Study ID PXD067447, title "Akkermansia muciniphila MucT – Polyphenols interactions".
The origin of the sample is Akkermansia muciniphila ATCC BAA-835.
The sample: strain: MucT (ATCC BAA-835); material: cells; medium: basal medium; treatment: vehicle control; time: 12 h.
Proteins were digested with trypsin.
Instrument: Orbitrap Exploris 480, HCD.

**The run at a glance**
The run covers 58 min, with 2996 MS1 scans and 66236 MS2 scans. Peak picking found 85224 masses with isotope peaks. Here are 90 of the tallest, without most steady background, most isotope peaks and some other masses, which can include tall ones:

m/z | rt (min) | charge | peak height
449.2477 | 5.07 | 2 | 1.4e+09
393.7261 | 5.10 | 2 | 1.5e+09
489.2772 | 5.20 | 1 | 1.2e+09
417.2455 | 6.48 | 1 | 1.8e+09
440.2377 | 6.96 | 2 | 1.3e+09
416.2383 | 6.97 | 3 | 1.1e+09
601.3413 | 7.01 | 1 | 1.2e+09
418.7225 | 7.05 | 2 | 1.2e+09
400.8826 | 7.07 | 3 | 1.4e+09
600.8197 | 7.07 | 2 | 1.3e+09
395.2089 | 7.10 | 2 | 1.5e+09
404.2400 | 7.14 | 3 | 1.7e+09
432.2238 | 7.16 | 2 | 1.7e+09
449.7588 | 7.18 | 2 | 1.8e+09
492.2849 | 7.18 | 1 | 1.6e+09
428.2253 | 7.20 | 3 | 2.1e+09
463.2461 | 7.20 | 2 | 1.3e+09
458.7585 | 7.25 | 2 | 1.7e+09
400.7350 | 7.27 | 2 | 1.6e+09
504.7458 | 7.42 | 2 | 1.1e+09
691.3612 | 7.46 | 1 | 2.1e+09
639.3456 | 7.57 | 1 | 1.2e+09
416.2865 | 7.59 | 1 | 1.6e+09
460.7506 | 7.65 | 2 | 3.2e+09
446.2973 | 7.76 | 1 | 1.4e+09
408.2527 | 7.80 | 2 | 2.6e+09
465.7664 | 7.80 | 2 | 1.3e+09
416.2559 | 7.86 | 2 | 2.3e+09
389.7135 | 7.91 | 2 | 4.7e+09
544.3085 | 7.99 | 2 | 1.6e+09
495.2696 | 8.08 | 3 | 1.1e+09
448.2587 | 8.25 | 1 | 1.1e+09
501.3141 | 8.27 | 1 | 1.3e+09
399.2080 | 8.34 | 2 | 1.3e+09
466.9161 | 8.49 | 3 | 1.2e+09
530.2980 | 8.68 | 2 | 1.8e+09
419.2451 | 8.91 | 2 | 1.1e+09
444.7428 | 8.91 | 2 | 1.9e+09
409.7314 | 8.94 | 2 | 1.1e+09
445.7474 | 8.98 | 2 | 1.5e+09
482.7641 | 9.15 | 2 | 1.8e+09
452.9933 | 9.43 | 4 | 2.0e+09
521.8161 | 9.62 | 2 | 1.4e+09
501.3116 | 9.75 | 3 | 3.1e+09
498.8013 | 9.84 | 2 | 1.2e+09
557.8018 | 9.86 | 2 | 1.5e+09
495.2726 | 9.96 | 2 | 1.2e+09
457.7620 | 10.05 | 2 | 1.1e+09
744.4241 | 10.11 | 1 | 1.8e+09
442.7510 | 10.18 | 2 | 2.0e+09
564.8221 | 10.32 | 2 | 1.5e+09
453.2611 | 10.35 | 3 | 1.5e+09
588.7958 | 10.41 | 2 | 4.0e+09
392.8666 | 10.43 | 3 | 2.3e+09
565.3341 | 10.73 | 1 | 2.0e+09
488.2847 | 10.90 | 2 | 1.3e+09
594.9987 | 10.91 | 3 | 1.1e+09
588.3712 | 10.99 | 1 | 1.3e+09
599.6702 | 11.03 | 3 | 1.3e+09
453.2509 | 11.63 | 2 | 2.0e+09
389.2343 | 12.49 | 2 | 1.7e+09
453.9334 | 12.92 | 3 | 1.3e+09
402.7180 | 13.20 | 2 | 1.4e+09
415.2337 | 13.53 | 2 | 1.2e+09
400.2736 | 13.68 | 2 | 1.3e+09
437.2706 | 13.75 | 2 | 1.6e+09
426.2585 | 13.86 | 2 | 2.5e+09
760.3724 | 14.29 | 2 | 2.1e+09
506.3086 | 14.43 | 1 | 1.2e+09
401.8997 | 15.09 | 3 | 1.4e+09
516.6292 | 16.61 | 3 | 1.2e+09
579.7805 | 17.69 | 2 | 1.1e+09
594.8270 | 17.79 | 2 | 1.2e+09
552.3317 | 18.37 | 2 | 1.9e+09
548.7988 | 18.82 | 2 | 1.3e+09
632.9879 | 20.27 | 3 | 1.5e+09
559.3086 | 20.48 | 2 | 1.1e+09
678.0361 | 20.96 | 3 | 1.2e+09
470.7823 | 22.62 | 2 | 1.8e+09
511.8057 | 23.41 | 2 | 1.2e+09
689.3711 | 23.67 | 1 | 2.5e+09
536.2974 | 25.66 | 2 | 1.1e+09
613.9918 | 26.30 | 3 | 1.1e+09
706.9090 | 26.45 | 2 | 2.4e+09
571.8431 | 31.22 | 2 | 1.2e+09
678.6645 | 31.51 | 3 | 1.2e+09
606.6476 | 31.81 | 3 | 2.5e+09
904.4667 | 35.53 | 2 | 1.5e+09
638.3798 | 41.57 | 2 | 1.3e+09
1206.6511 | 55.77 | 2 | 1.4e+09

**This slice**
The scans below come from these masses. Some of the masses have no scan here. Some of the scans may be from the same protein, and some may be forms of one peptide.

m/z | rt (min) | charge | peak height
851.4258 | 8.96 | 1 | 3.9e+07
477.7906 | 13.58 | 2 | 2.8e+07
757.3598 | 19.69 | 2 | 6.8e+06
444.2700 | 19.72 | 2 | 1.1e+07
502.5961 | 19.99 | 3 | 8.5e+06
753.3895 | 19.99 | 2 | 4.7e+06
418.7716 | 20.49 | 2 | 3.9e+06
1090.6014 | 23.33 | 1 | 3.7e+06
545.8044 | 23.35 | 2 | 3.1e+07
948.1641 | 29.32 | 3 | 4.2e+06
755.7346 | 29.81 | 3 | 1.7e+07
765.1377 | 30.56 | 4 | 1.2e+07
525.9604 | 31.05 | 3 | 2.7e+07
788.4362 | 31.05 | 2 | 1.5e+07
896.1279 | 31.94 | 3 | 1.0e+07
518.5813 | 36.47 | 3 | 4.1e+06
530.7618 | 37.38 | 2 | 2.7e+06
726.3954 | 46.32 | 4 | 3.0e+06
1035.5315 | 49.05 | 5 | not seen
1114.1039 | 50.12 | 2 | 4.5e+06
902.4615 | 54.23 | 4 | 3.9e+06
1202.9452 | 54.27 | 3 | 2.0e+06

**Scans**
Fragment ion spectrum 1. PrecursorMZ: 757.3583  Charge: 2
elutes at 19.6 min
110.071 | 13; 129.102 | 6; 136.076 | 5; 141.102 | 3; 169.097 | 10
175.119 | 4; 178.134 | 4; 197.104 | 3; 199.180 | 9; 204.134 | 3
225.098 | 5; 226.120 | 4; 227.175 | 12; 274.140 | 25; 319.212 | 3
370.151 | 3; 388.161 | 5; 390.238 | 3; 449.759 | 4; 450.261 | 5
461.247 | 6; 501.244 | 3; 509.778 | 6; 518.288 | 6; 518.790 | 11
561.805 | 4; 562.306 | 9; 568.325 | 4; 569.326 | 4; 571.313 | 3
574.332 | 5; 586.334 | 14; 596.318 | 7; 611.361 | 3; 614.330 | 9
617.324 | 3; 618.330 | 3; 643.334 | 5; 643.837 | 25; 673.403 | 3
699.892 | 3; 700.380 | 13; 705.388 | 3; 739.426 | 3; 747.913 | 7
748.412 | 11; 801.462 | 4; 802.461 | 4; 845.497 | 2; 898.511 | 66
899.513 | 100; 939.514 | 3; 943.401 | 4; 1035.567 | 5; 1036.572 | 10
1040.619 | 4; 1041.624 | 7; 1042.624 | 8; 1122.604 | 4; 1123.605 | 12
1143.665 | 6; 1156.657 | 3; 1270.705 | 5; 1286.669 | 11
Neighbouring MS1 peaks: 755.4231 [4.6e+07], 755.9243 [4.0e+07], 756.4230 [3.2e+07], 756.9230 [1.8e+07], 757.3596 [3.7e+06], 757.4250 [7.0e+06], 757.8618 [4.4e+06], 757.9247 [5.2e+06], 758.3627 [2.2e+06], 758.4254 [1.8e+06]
ID: QNPASSQETPSIPAS - 60%
Protein: ABC transporter related (Amuc_1168, B2URA8), if the peptide is right
Marked peaks: b2-H2O 225.098, y3 274.140, y6 571.313, b9 943.401

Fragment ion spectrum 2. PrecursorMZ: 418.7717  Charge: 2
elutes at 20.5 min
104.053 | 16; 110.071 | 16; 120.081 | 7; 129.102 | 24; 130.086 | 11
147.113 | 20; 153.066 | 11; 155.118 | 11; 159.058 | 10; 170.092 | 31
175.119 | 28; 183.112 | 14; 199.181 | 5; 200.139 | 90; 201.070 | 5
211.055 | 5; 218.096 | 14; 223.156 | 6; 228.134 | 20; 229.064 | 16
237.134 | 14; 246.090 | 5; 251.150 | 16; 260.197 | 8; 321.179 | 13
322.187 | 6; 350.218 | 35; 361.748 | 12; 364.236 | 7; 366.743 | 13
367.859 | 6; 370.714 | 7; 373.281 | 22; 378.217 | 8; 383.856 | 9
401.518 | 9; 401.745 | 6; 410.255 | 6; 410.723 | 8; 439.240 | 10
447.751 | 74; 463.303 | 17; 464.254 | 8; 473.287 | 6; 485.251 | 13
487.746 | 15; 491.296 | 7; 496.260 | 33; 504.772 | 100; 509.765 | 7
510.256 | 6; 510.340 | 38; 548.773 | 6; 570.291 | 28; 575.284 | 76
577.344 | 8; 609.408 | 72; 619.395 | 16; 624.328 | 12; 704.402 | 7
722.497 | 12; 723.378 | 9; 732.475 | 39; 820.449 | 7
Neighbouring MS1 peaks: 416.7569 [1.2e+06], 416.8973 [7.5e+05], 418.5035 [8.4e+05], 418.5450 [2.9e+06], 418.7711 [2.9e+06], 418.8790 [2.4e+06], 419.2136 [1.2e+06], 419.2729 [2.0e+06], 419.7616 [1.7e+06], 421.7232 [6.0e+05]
ID: NLVHLLK - 99%
Protein: ABC transporter related (Amuc_1168, B2URA8)
Marked peaks: imm H 110.071, y1-H2O 129.102, y1-NH3 130.086, y1 147.113, a2 200.139, b2 228.134, y2 260.197, int. LVH 350.218, y6²⁺ 361.748, int. HLL 364.236, y3 373.281, precursor-NH3²⁺ 410.255, int. LVHL 463.303, b4 464.254, y4 510.340, b5 577.344, y5 609.408, y6 722.497

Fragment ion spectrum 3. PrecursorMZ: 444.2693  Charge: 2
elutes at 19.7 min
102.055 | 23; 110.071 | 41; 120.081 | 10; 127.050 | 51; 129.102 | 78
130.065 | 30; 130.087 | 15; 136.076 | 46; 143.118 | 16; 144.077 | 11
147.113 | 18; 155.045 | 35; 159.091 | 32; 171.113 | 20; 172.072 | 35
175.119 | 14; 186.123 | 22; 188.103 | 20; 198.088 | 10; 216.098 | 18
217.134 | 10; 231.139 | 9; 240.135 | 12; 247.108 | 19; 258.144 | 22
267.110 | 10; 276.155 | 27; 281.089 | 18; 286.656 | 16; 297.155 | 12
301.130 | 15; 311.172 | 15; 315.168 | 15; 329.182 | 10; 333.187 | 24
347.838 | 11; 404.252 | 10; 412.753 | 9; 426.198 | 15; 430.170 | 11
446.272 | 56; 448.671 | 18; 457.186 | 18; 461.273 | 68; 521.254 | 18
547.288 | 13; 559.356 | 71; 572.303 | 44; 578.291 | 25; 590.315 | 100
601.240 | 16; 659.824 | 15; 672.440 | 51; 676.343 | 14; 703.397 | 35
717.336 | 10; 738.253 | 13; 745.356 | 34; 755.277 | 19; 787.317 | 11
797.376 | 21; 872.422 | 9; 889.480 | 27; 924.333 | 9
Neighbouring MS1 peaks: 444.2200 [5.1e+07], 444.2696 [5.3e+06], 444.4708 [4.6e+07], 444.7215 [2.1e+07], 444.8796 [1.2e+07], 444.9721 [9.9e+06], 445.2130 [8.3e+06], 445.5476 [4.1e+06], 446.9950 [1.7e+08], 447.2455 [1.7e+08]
ID: NTLIIGTR - 99%
Protein: Hydroxymethylbilane synthase (Amuc_0090, B2ULP1)
Marked peaks: y1 175.119, a2 188.103, b2-H2O 198.088, b2 216.098, b3-H2O 311.172, b3 329.182, y3 333.187, y4 446.272, y5 559.356, y6 672.440
Likely also present: LGNGNYHEWIEGKEK (4+, m/z 444.22): y1 147.113, b2 171.113, y2 276.155, y3 404.252, y4 461.273, y5 590.315, y6 703.397, y7 889.480

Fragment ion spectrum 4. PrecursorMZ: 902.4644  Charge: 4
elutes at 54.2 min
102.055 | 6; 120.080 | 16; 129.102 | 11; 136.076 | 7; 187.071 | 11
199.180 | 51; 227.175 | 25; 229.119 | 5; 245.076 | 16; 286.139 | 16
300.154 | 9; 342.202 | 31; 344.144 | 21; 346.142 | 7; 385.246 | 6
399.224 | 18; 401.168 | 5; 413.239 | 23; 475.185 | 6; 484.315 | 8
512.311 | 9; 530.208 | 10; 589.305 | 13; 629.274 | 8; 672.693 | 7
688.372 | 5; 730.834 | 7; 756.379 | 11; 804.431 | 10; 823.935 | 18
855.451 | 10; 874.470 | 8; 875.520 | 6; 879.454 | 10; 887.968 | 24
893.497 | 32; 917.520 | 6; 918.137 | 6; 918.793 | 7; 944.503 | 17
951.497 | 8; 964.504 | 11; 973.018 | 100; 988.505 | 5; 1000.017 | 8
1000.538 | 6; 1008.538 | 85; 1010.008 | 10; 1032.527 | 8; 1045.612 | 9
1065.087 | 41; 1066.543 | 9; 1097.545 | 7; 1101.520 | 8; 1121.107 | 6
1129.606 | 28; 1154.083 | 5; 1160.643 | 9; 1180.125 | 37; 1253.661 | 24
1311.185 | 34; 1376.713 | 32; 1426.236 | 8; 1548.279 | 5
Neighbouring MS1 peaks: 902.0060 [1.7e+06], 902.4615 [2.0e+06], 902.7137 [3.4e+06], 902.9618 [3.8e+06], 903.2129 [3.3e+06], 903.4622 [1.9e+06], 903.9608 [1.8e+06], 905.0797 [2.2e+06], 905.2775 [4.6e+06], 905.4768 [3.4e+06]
ID: LLDAVDEVMDFTELAGLQNQMIDKLSKGQTQR - 99%
Protein: ABC transporter related (Amuc_1168, B2URA8)
Marked peaks: imm E 102.055, imm F 120.080, int. DA 187.071, a2 199.180, b2 227.175, int. LD 229.119, int. DE 245.076, int. DAV 286.139, int. LDA 300.154, b3 342.202, int. VDE 344.144, int. VMD 346.142, a4 385.246, int. LDAV 399.224, int. DAVD 401.168, b4 413.239, int. DEVM 475.185, a5 484.315, b5 512.311, y5 589.305, y18³⁺ 672.693, b7 756.379, y7 804.431, y14²⁺ 823.935, b8 855.451, y15-NH3²⁺ 879.454, y15²⁺ 887.968, y8 917.520, y24³⁺ 918.137, y16²⁺ 944.503, y17-NH3²⁺ 964.504, y17²⁺ 973.018, y18-NH3²⁺ 1000.017, y18²⁺ 1008.538, y27³⁺ 1032.527, y9 1045.612, y19²⁺ 1065.087, b10 1101.520, y20-NH3²⁺ 1121.107, y20²⁺ 1129.606, y10 1160.643, y21²⁺ 1180.125, y22²⁺ 1253.661, y23²⁺ 1311.185, y24²⁺ 1376.713, y25²⁺ 1426.236, y27²⁺ 1548.279

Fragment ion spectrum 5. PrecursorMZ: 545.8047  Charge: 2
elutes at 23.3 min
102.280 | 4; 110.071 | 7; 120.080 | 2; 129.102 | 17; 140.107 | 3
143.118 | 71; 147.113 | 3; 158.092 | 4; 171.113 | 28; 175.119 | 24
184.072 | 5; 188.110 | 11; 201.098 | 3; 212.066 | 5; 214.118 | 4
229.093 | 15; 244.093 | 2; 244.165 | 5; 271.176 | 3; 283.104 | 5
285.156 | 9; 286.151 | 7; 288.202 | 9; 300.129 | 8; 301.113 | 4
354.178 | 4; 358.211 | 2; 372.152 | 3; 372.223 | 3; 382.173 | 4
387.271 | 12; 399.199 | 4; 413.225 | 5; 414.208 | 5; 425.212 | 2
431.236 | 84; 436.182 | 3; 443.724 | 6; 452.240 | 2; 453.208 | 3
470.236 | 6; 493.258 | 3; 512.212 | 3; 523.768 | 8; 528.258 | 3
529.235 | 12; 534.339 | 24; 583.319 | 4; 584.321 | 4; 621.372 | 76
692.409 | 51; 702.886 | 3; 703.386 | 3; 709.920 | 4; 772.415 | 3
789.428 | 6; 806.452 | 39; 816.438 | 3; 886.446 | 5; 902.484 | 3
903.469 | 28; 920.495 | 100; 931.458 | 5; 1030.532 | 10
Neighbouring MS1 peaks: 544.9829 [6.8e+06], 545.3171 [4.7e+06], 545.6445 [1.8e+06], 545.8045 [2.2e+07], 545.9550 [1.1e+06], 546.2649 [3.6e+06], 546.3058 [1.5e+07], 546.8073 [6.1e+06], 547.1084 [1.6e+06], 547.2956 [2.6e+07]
ID: AVNNASFVIR - 99%
Protein: ABC transporter related (Amuc_1168, B2URA8)
Marked peaks: imm F 120.080, a2 143.118, y1-NH3 158.092, b2 171.113, y1 175.119, int. NN-CO 201.098, int. VN 214.118, int. NN 229.093, y2-NH3 271.176, b3 285.156, y2 288.202, int. NNA 300.129, b4-NH3 382.173, y3 387.271, b4 399.199, y8-NH3²⁺ 452.240, b5-NH3 453.208, b5 470.236, y4 534.339, y5 621.372, y6 692.409, y7-NH3 789.428, y7 806.452, y8-H2O 902.484, y8-NH3 903.469, y8 920.495

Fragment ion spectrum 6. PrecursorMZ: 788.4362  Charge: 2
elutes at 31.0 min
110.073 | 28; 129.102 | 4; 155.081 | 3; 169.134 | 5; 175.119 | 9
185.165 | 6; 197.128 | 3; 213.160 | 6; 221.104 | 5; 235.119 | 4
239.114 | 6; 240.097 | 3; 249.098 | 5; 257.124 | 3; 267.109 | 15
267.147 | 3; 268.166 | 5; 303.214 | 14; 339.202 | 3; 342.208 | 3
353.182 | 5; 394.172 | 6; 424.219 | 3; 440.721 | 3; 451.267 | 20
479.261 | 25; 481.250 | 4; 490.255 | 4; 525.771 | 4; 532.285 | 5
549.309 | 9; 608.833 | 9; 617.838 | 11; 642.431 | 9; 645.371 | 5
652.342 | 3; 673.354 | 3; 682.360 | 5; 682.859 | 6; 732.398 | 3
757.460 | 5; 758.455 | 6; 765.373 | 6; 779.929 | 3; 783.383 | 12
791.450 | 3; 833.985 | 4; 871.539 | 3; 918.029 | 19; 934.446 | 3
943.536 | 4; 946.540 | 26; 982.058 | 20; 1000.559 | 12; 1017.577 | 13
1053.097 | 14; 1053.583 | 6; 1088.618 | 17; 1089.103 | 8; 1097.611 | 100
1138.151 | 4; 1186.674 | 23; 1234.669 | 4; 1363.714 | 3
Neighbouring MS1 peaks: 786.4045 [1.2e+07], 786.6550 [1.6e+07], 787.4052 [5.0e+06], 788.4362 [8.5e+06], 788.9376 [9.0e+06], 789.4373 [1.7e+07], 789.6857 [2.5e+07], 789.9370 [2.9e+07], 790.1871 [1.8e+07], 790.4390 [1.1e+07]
ID: LVEHPGWDAVILAR - 99%
Protein: Hydroxymethylbilane synthase (Amuc_0090, B2ULP1)
Marked peaks: imm H 110.073, int. PG 155.081, y1 175.119, a2 185.165, b2 213.160, int. HP 235.119, int. EH-CO 239.114, int. EH-H2O 249.098, int. EH 267.109, a4 451.267, b4 479.261, y10²⁺ 549.309, y11-H2O²⁺ 608.833, y11²⁺ 617.838, y6 642.431, y12-H2O²⁺ 673.354, y12²⁺ 682.360, y12²⁺+i 682.859, y7 757.460, precursor-NH3²⁺ 779.929, b8 934.446, y8 943.536, y9 1000.559, y10 1097.611, y11 1234.669, y12 1363.714
Likely also present: QQLAGPGMPVAAAAGPAPVRENSILLIGGDKR (4+, m/z 789.44): b2 257.124, y2 303.214, y5 532.285, y6 645.371, b7 652.342, y7 758.455, b8 783.383, y8 871.539

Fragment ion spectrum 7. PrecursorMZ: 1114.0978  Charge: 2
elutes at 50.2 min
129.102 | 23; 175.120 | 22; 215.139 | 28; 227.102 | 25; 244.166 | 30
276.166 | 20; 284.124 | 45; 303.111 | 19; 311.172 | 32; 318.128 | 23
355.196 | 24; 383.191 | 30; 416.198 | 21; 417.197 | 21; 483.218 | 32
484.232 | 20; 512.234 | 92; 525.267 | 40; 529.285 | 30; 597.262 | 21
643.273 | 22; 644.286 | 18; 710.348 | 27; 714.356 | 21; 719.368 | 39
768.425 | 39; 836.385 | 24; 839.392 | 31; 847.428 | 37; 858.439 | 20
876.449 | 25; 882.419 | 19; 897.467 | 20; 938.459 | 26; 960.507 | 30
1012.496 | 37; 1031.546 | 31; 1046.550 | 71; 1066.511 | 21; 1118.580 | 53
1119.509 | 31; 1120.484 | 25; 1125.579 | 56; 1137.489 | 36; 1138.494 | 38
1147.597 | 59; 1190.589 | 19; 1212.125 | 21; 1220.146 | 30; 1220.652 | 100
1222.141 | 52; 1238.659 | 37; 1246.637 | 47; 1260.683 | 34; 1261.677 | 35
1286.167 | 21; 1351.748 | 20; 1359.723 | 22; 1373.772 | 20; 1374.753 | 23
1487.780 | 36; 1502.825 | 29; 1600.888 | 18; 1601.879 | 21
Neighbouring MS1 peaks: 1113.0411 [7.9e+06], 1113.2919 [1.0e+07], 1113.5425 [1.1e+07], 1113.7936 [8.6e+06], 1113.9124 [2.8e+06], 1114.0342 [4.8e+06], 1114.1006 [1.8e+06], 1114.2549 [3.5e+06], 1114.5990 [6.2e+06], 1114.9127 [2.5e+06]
ID: TLISDAQFLILDEPAAGLDPK - 90%
Protein: ABC transporter related (Amuc_1168, B2URA8)
Marked peaks: y1-H2O 129.102, b2 215.139, y2 244.166, int. GLDP 383.191, int. PAAGLD 525.267, y8 768.425, b8-H2O 858.439, b8 876.449, y9 897.467, y10 1012.496, y11 1125.579, y12-H2O 1220.652, y12 1238.659, y13 1351.748

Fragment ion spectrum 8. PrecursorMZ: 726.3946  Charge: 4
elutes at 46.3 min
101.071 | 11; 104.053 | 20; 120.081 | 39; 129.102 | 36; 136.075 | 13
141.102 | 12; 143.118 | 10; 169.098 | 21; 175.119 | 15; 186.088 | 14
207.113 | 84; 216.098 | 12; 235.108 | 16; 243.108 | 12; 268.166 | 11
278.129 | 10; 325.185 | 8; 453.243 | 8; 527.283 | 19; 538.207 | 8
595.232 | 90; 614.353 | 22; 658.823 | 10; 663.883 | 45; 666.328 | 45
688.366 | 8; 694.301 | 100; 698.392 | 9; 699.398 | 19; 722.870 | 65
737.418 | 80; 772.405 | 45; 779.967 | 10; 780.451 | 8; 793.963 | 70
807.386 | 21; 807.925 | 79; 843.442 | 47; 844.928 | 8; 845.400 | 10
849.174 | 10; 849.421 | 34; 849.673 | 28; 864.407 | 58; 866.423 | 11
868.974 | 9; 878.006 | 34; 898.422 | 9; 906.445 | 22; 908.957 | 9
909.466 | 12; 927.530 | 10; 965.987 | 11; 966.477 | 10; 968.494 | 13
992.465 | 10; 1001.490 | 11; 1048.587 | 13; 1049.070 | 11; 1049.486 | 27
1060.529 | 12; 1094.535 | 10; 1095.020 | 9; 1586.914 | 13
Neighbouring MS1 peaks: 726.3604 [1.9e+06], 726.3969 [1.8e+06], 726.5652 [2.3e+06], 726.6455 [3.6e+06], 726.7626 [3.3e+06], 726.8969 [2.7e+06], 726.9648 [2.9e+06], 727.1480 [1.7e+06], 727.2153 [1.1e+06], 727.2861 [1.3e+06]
ID: KLYMRPLPVEVFIPAVGQGIVGMECR - 99%
Protein: Hydroxymethylbilane synthase (Amuc_0090, B2ULP1)
Marked peaks: imm Q 101.071, imm M 104.053, imm F 120.081, imm Y 136.075, int. PA-CO 141.102, int. PA 169.098, y1 175.119, int. GQ 186.088, int. GQG 243.108, int. PAV 268.166, y2 278.129, int. PAVG 325.185, int. PAVGQ 453.243, y4 538.207, y5 595.232, b10²⁺ 614.353, y13²⁺ 658.823, b11²⁺ 663.883, y6 694.301, b19³⁺ 699.398, b12²⁺ 737.418, b13²⁺ 793.963, y7 807.386, y8 864.407, b15²⁺ 878.006, y9 992.465, b19²⁺ 1048.587, y10 1049.486, b13 1586.914

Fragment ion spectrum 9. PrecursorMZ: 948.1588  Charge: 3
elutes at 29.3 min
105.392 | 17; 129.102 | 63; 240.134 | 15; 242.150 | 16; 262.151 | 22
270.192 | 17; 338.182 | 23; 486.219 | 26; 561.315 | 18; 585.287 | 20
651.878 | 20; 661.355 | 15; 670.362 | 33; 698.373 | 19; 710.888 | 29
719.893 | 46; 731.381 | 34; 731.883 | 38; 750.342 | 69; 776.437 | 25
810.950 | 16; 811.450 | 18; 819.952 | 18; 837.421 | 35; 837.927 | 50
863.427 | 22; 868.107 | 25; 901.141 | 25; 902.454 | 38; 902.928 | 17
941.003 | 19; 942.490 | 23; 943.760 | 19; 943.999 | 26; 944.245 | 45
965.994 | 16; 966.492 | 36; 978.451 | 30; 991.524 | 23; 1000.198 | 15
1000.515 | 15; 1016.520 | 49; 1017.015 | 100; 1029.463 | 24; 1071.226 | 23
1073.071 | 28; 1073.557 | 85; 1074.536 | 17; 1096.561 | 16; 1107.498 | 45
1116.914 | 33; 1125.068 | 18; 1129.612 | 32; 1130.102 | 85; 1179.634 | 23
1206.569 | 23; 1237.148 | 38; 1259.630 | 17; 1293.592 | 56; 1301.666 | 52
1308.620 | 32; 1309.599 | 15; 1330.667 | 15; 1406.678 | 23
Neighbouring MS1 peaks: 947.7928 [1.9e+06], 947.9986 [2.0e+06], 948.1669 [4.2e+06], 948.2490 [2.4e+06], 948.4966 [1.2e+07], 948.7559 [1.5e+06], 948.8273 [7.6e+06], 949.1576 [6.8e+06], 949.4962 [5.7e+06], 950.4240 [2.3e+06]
ID: AAVEDVLITKEPDWNGSGTLATGSVRR - 90%
Protein: Hydroxymethylbilane synthase (Amuc_0090, B2ULP1)
Marked peaks: b3 242.150, b5 486.219, b6 585.287, b7 698.373, y14²⁺ 731.381, y14²⁺+i 731.883, b8 811.450, y16²⁺ 837.421, y16²⁺+i 837.927, precursor-NH3³⁺ 942.490, y18²⁺ 965.994, y18²⁺+i 966.492, y19²⁺ 1016.520, y19²⁺+i 1017.015, y20²⁺ 1073.071, y21²⁺ 1129.612

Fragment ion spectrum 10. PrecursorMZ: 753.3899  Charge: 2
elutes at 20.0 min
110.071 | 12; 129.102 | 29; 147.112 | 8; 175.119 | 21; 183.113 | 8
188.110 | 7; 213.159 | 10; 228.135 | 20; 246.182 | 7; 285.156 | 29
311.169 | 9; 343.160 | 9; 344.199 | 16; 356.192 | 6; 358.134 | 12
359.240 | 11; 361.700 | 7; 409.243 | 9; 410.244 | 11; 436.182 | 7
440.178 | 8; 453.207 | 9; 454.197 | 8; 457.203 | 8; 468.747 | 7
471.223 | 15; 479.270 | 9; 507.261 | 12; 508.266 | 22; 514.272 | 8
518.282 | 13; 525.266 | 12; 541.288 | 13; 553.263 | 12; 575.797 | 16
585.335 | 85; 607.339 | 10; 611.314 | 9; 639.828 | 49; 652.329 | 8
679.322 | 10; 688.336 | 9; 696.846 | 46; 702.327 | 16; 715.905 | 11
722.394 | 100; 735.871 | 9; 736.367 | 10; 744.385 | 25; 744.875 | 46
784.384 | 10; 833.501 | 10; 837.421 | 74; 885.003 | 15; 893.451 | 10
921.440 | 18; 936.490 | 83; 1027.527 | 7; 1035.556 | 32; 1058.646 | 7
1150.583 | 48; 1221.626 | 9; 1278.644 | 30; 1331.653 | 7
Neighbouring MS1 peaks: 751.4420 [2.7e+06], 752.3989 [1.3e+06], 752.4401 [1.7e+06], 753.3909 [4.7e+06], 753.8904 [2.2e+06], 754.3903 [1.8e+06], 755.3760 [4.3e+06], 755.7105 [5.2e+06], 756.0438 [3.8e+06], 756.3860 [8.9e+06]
ID: LNGADVVDHPELAR - 99%
Protein: ABC transporter related (Amuc_1168, B2URA8)
Marked peaks: imm H 110.071, y1 175.119, b2 228.135, b3 285.156, int. GADV 343.160, b4 356.192, int. NGAD 358.134, y3 359.240, b5-H2O 453.207, b5-NH3 454.197, y8²⁺ 468.747, b5 471.223, y9²⁺ 518.282, b6-NH3 553.263, y10²⁺ 575.797, y5 585.335, y11²⁺ 611.314, y12²⁺ 639.828, b7-NH3 652.329, y13-NH3²⁺ 688.336, y13²⁺ 696.846, y6 722.394, precursor-H2O²⁺ 744.385, precursor-NH3²⁺ 744.875, b8 784.384, y7 837.421, a9 893.451, b9 921.440, y8 936.490, y9 1035.556, y10 1150.583, y11 1221.626, y12 1278.644, b13 1331.653

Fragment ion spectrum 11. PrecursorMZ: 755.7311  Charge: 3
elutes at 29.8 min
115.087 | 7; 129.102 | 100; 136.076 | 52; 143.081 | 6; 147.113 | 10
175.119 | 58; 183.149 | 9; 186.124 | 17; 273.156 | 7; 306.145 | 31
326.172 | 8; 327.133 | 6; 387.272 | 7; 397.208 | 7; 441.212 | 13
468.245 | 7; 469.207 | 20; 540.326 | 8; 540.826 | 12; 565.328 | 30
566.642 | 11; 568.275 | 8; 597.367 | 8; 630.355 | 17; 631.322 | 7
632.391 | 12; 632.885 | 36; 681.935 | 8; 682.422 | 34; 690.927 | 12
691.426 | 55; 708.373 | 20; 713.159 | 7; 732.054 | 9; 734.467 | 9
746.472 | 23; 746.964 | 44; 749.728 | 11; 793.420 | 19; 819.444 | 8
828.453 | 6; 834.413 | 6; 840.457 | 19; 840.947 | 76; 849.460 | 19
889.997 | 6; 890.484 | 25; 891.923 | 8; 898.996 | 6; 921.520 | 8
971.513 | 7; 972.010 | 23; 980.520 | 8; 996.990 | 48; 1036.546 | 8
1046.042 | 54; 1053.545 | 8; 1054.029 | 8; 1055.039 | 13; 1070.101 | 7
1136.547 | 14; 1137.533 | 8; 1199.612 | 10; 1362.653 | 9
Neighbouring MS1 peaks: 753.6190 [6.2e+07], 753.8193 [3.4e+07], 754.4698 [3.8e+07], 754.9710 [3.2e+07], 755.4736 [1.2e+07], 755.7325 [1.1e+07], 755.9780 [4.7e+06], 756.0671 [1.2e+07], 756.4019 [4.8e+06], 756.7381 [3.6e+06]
ID: AAYYVPGREEPFAVVIRGDR - 90%
Protein: Hydroxymethylbilane synthase (Amuc_0090, B2ULP1)
Marked peaks: a2 115.087, imm Y 136.076, b2 143.081, y1 175.119, b3 306.145, int. YY 327.133, a4 441.212, b4 469.207, y10²⁺ 565.328, b5 568.275, y18³⁺ 708.373, y19³⁺ 732.054, precursor-H2O³⁺ 749.728, y15-H2O²⁺ 840.457, y15-NH3²⁺ 840.947, y15²⁺ 849.460, y16-H2O²⁺ 889.997, y16-NH3²⁺ 890.484, y16²⁺ 898.996, y17-H2O²⁺ 971.513, y17-NH3²⁺ 972.010, y17²⁺ 980.520, b19²⁺ 1046.042, y18-NH3²⁺ 1053.545, b10 1136.547, b12-H2O 1362.653

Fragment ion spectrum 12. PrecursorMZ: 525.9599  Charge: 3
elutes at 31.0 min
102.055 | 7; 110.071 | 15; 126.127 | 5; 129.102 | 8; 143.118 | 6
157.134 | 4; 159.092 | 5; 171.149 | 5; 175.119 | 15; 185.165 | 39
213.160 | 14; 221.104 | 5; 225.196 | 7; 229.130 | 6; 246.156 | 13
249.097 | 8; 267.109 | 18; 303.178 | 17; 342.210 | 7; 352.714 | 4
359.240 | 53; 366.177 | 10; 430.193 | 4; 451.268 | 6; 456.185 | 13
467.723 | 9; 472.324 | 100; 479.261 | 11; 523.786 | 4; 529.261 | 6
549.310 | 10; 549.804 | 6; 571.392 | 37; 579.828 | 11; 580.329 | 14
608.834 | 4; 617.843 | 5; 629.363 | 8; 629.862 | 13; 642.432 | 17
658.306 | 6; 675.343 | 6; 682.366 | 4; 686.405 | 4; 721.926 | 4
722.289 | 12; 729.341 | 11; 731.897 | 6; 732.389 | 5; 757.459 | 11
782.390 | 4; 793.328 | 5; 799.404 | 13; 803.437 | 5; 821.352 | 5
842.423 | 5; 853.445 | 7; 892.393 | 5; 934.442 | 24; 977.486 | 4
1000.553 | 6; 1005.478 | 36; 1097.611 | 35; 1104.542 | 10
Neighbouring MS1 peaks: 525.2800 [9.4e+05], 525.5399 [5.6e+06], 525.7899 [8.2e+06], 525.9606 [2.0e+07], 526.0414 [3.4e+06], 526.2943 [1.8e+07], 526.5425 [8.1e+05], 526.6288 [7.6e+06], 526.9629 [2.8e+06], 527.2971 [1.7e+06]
Same neutral mass as scan 6, at another charge and at about the same time. Recurring here: scan 6's y1, y6, y7, y9, y10, y10²⁺, y11²⁺ and y12²⁺.
ID: LVEHPGWDAVILAR - 99%
Protein: Hydroxymethylbilane synthase (Amuc_0090, B2ULP1)
Marked peaks: imm E 102.055, imm H 110.071, imm W 159.092, y1 175.119, a2 185.165, b2 213.160, y2-NH3 229.130, y2 246.156, int. EH-H2O 249.097, int. EH 267.109, y3-NH3 342.210, y3 359.240, int. VEH 366.177, a4 451.268, int. PGWD 456.185, b8²⁺ 467.723, y4 472.324, b4 479.261, y10²⁺ 549.310, y5 571.392, y11-H2O²⁺ 608.834, y11²⁺ 617.843, y6 642.432, y12²⁺ 682.366, y13²⁺ 731.897, y7 757.459, b8 934.442, a9 977.486, y9 1000.553, b9 1005.478, y10 1097.611, b10 1104.542
Likely also present: KGDEVEAIVLEIKKEDQR (4+, m/z 525.54): y2 303.178, b4 430.193, b5 529.261, b6 658.306, y5 675.343, b7 729.341, y6 803.437, b8 842.423

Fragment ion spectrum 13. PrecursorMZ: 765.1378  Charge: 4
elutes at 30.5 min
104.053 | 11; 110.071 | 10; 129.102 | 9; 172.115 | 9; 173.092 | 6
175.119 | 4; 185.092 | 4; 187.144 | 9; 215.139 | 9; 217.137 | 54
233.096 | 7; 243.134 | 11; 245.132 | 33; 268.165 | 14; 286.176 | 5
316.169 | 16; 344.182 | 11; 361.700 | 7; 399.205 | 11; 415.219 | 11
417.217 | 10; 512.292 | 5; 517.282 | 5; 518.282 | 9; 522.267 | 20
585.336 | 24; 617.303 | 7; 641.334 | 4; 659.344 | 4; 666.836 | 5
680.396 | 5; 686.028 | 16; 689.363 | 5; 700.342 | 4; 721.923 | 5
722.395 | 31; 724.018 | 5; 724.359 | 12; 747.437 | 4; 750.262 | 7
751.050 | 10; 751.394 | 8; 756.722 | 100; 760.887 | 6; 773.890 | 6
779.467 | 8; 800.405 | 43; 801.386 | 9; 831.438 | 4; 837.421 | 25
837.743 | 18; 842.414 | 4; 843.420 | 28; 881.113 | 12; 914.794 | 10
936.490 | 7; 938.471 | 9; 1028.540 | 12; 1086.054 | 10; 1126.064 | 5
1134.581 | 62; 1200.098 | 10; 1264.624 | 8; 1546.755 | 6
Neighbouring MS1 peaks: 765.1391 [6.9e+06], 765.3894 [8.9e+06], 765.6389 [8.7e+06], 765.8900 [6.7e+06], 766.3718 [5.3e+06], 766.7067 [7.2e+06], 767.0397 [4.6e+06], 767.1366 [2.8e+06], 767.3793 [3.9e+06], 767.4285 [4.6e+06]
Relative to scan 10, the neutral mass is about 1551.76 Da heavier. Recurring here: that scan's y1, y5, y6, y7, y8 and y9²⁺.
ID: MLATLEMPDSGHIRLNGADVVDHPELAR - 99%
Protein: ABC transporter related (Amuc_1168, B2URA8)
Marked peaks: imm M 104.053, imm H 110.071, int. AT 173.092, y1 175.119, int. TL-CO 187.144, int. TL 215.139, a2 217.137, int. LE 243.134, b2 245.132, int. LAT-H2O 268.165, int. LAT 286.176, b3 316.169, int. TLE 344.182, y6²⁺ 361.700, b4-H2O 399.205, int. ATLE 415.219, b4 417.217, b5-H2O 512.292, y9²⁺ 518.282, y5 585.336, b6-H2O 641.334, b6 659.344, y19³⁺ 686.028, y6 722.395, y21³⁺ 756.722, precursor-NH3⁴⁺ 760.887, y22³⁺ 800.405, y15²⁺ 831.438, y7 837.421, y23³⁺ 843.420, y24³⁺ 881.113, y25³⁺ 914.794, y8 936.490, y26³⁺ 938.471, y19²⁺ 1028.540, y20²⁺ 1086.054, y21-NH3²⁺ 1126.064, y21²⁺ 1134.581, y22²⁺ 1200.098, y23²⁺ 1264.624

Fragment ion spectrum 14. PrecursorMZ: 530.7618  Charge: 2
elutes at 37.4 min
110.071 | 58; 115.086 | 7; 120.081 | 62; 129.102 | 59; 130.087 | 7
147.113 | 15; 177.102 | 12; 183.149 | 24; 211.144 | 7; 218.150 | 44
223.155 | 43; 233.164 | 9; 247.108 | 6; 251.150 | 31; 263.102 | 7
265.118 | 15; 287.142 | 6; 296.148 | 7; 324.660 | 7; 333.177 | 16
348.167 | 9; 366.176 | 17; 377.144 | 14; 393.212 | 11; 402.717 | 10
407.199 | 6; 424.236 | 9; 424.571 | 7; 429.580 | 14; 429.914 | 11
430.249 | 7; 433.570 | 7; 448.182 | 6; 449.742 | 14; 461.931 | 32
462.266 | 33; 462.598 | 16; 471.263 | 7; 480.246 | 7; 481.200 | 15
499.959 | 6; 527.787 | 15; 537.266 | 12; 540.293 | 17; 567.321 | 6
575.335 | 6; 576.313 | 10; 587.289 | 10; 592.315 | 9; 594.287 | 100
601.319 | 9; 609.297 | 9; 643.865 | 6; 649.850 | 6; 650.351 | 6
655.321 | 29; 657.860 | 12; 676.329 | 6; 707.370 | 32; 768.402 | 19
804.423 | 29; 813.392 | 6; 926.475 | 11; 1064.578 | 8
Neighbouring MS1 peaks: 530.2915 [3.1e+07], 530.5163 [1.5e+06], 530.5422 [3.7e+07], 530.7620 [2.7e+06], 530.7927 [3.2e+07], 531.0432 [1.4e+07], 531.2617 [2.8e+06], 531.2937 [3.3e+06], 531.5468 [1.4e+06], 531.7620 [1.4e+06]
ID: EYLDFFAR - 60%
Protein: ABC transporter related (Amuc_1168, B2URA8), if the peptide is right
Marked peaks: imm F 120.081, a2 265.118, y4 540.293, y5 655.321, y6 768.402
Likely also present: HIDDKGFIKFLPLGGFDAK (4+, m/z 530.29): y1 147.113, y2 218.150, b2 251.150, y3 333.177, b3 366.176, y4 480.246, y5 537.266, y6 594.287, b5 609.297, y7 707.370, y8 804.423, b7 813.392, b8 926.475, y10 1064.578

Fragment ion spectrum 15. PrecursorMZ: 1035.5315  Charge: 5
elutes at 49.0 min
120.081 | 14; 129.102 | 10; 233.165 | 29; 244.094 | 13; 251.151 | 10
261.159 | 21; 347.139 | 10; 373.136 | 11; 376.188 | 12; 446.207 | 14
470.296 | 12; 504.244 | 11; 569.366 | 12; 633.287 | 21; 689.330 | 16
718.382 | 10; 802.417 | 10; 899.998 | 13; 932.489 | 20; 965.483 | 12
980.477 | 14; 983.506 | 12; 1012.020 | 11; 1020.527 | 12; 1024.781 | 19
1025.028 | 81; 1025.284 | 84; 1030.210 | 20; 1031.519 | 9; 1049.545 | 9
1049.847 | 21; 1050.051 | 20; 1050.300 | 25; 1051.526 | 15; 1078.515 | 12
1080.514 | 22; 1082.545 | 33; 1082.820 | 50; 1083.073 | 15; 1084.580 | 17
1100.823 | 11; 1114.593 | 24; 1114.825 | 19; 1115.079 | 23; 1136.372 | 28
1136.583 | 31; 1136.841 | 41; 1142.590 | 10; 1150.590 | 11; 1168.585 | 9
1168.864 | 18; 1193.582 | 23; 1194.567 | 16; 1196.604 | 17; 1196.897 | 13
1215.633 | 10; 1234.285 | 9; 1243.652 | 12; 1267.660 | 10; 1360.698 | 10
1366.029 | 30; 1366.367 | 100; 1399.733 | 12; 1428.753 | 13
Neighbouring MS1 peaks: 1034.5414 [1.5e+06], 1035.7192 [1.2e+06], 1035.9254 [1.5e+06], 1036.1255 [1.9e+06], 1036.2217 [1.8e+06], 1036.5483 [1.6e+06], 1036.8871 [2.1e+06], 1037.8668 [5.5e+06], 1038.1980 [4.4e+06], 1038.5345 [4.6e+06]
ID: unknown

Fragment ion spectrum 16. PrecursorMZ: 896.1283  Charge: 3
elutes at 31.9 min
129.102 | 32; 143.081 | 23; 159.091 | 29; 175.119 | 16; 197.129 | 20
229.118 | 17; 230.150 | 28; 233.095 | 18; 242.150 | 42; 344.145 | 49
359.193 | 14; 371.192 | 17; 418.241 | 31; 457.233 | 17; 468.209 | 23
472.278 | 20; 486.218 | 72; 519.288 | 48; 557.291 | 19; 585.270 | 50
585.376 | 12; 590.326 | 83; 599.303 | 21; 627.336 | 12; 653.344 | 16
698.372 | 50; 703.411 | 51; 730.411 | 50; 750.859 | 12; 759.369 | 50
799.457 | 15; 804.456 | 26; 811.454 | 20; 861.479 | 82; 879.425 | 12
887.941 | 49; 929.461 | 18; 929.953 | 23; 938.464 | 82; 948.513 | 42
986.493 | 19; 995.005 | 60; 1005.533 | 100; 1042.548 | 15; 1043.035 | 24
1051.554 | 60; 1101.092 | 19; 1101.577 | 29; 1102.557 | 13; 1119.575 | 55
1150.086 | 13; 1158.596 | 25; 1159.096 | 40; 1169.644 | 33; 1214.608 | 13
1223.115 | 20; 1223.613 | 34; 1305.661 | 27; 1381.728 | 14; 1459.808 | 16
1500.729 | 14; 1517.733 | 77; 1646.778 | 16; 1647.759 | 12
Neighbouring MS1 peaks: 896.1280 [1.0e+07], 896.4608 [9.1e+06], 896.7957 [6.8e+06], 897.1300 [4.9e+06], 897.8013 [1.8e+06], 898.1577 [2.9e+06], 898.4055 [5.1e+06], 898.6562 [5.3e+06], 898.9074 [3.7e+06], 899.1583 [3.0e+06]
Relative to scan 9, the neutral mass is about 156.09 Da lighter. The peaks in common include that scan's b3, b5, b7 and b8. Shifted by that mass, divided by the ion's charge: that scan's y16²⁺ to 759.369 (y15²⁺ here), y18²⁺ to 887.941 (y17²⁺ here), y19²⁺ to 938.464 (y18²⁺ here), y20²⁺ to 995.005 (y19²⁺ here), y21²⁺ to 1051.554 (y20²⁺ here).
ID: AAVEDVLITKEPDWNGSGTLATGSVR - 99%
Protein: Hydroxymethylbilane synthase (Amuc_0090, B2ULP1)
Marked peaks: b2 143.081, imm W 159.091, y1 175.119, int. VE 229.118, int. TK 230.150, b3 242.150, int. VED 344.145, int. TKE 359.193, b4 371.192, y4 418.241, int. EDVL 457.233, b5-H2O 468.209, int. ITKE 472.278, b5 486.218, y5 519.288, y6 590.326, b7 698.372, y7 703.411, y15-NH3²⁺ 750.859, y15²⁺ 759.369, y8 804.456, b8 811.454, y9 861.479, y17-NH3²⁺ 879.425, y17²⁺ 887.941, y18-H2O²⁺ 929.461, y18-NH3²⁺ 929.953, y18²⁺ 938.464, y10 948.513, y19-NH3²⁺ 986.493, y19²⁺ 995.005, y11 1005.533, y20-H2O²⁺ 1042.548, y20-NH3²⁺ 1043.035, y20²⁺ 1051.554, y21²⁺ 1101.092, y12-NH3 1102.557, y12 1119.575, y22-NH3²⁺ 1150.086, y22²⁺ 1158.596, y22²⁺+i 1159.096, b11 1169.644, y23-NH3²⁺ 1214.608, y23²⁺ 1223.115, y23²⁺+i 1223.613, y13 1305.661, b13 1381.728, y15 1517.733, y16 1646.778

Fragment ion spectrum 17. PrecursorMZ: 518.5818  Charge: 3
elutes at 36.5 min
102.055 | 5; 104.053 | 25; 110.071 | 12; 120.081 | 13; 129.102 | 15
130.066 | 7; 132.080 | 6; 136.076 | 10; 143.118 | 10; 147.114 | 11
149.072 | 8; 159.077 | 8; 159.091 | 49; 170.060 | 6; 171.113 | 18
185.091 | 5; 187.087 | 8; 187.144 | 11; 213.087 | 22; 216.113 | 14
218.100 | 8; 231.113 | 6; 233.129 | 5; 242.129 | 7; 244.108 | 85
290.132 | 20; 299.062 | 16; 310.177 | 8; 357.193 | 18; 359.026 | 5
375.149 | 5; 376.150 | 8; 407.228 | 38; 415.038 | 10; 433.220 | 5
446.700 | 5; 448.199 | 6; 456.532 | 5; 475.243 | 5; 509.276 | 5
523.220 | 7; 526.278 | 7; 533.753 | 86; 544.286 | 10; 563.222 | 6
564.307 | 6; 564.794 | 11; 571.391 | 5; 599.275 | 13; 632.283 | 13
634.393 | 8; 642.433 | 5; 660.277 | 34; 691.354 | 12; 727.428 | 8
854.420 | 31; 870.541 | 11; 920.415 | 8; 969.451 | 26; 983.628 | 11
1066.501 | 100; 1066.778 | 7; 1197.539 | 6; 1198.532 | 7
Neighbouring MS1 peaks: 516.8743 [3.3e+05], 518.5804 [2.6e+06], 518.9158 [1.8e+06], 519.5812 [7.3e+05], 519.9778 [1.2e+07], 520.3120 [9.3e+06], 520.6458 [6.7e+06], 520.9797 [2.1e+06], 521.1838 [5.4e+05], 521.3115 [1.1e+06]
ID: IGWMPDYFHPYK - 99%
Protein: ABC transporter related (Amuc_1168, B2URA8)
Marked peaks: imm M 104.053, imm H 110.071, imm F 120.081, y1-H2O 129.102, imm Y 136.076, a2 143.118, y1 147.114, imm W 159.091, b2 171.113, int. PD-CO 185.091, int. PD 213.087, int. GW-CO 216.113, int. GW 244.108, y2 310.177, b3 357.193, int. GWM 375.149, int. PDY 376.150, y3 407.228, int. YFH 448.199, int. PDYF 523.220, y4-H2O 526.278, y8²⁺ 533.753, y4 544.286, int. DYFH 563.222, y9²⁺ 599.275, int. PDYFH 660.277, y5 691.354, y6 854.420, y7 969.451, y8 1066.501, y9 1197.539

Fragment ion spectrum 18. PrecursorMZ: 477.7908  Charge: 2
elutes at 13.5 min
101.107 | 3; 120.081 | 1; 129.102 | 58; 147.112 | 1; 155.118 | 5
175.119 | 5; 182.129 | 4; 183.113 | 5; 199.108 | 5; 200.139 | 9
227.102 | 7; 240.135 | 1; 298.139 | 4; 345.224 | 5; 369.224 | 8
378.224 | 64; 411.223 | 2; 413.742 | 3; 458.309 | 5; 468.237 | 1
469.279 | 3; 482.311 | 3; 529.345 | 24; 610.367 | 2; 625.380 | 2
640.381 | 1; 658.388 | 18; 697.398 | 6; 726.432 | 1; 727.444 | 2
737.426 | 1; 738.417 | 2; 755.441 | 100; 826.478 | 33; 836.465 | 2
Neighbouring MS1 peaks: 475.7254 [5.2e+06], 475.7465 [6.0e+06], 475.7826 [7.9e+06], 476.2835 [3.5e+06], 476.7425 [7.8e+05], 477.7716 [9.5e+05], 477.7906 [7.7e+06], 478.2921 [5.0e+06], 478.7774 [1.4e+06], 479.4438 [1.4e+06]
ID: KAPEALGLR - 99%
Protein: Hydroxymethylbilane synthase (Amuc_0090, B2ULP1)
Marked peaks: a1 101.107, y1 175.119, b2-H2O 182.129, b2-NH3 183.113, int. PE-CO 199.108, b2 200.139, int. PE 227.102, b5-H2O²⁺ 240.135, int. APE 298.139, y3 345.224, y7²⁺ 378.224, int. PEAL 411.223, y8²⁺ 413.742, y4 458.309, precursor-NH3²⁺ 469.279, y5 529.345, y6-H2O 640.381, y6 658.388, y7-H2O 737.426, y7-NH3 738.417, y7 755.441, y8 826.478
Likely also present: GSISQIPPR (2+, m/z 477.77): y3 369.224, y4 482.311, y5 610.367, y6 697.398

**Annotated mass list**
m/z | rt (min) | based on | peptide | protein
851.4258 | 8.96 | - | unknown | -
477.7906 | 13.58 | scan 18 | KAPEALGLR | Hydroxymethylbilane synthase (B2ULP1)
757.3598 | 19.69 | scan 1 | QNPASSQETPSIPAS (uncertain) | ABC transporter related (B2URA8), if the peptide is right
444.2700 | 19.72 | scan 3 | NTLIIGTR | Hydroxymethylbilane synthase (B2ULP1)
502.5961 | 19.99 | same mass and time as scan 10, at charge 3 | LNGADVVDHPELAR | ABC transporter related (B2URA8)
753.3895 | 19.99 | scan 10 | LNGADVVDHPELAR | ABC transporter related (B2URA8)
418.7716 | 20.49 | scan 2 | NLVHLLK | ABC transporter related (B2URA8)
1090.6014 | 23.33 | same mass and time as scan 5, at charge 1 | AVNNASFVIR | ABC transporter related (B2URA8)
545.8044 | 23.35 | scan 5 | AVNNASFVIR | ABC transporter related (B2URA8)
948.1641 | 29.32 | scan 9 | AAVEDVLITKEPDWNGSGTLATGSVRR | Hydroxymethylbilane synthase (B2ULP1)
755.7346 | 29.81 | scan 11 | AAYYVPGREEPFAVVIRGDR | Hydroxymethylbilane synthase (B2ULP1)
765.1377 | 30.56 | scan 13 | MLATLEMPDSGHIRLNGADVVDHPELAR | ABC transporter related (B2URA8)
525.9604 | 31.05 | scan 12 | LVEHPGWDAVILAR | Hydroxymethylbilane synthase (B2ULP1)
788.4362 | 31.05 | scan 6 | LVEHPGWDAVILAR | Hydroxymethylbilane synthase (B2ULP1)
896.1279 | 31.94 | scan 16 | AAVEDVLITKEPDWNGSGTLATGSVR | Hydroxymethylbilane synthase (B2ULP1)
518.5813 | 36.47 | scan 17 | IGWMPDYFHPYK | ABC transporter related (B2URA8)
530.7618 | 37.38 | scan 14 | EYLDFFAR (uncertain) | ABC transporter related (B2URA8), if the peptide is right
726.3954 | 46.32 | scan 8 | KLYMRPLPVEVFIPAVGQGIVGMECR | Hydroxymethylbilane synthase (B2ULP1)
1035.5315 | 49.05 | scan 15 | unknown | -
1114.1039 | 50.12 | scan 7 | TLISDAQFLILDEPAAGLDPK | ABC transporter related (B2URA8)
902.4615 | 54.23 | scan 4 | LLDAVDEVMDFTELAGLQNQMIDKLSKGQTQR | ABC transporter related (B2URA8)
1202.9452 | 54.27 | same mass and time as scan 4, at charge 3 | LLDAVDEVMDFTELAGLQNQMIDKLSKGQTQR | ABC transporter related (B2URA8)

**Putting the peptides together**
- Scans 2, 4, 5, 7, 10, 13 and 17: 7 peptides of ABC transporter related (Amuc_1168, B2URA8). These scans cover residues 21-30, 51-78, 81-92, 114-145, 151-171 and 178-184 of its 335 residues. Scans 1 and 14 may belong here too.
- Scans 3, 6, 8, 9, 11, 12, 16 and 18: 7 peptides of Hydroxymethylbilane synthase (Amuc_0090, B2ULP1). These scans cover residues 5-12, 109-135, 163-176, 195-220 and 275-303 of its 325 residues.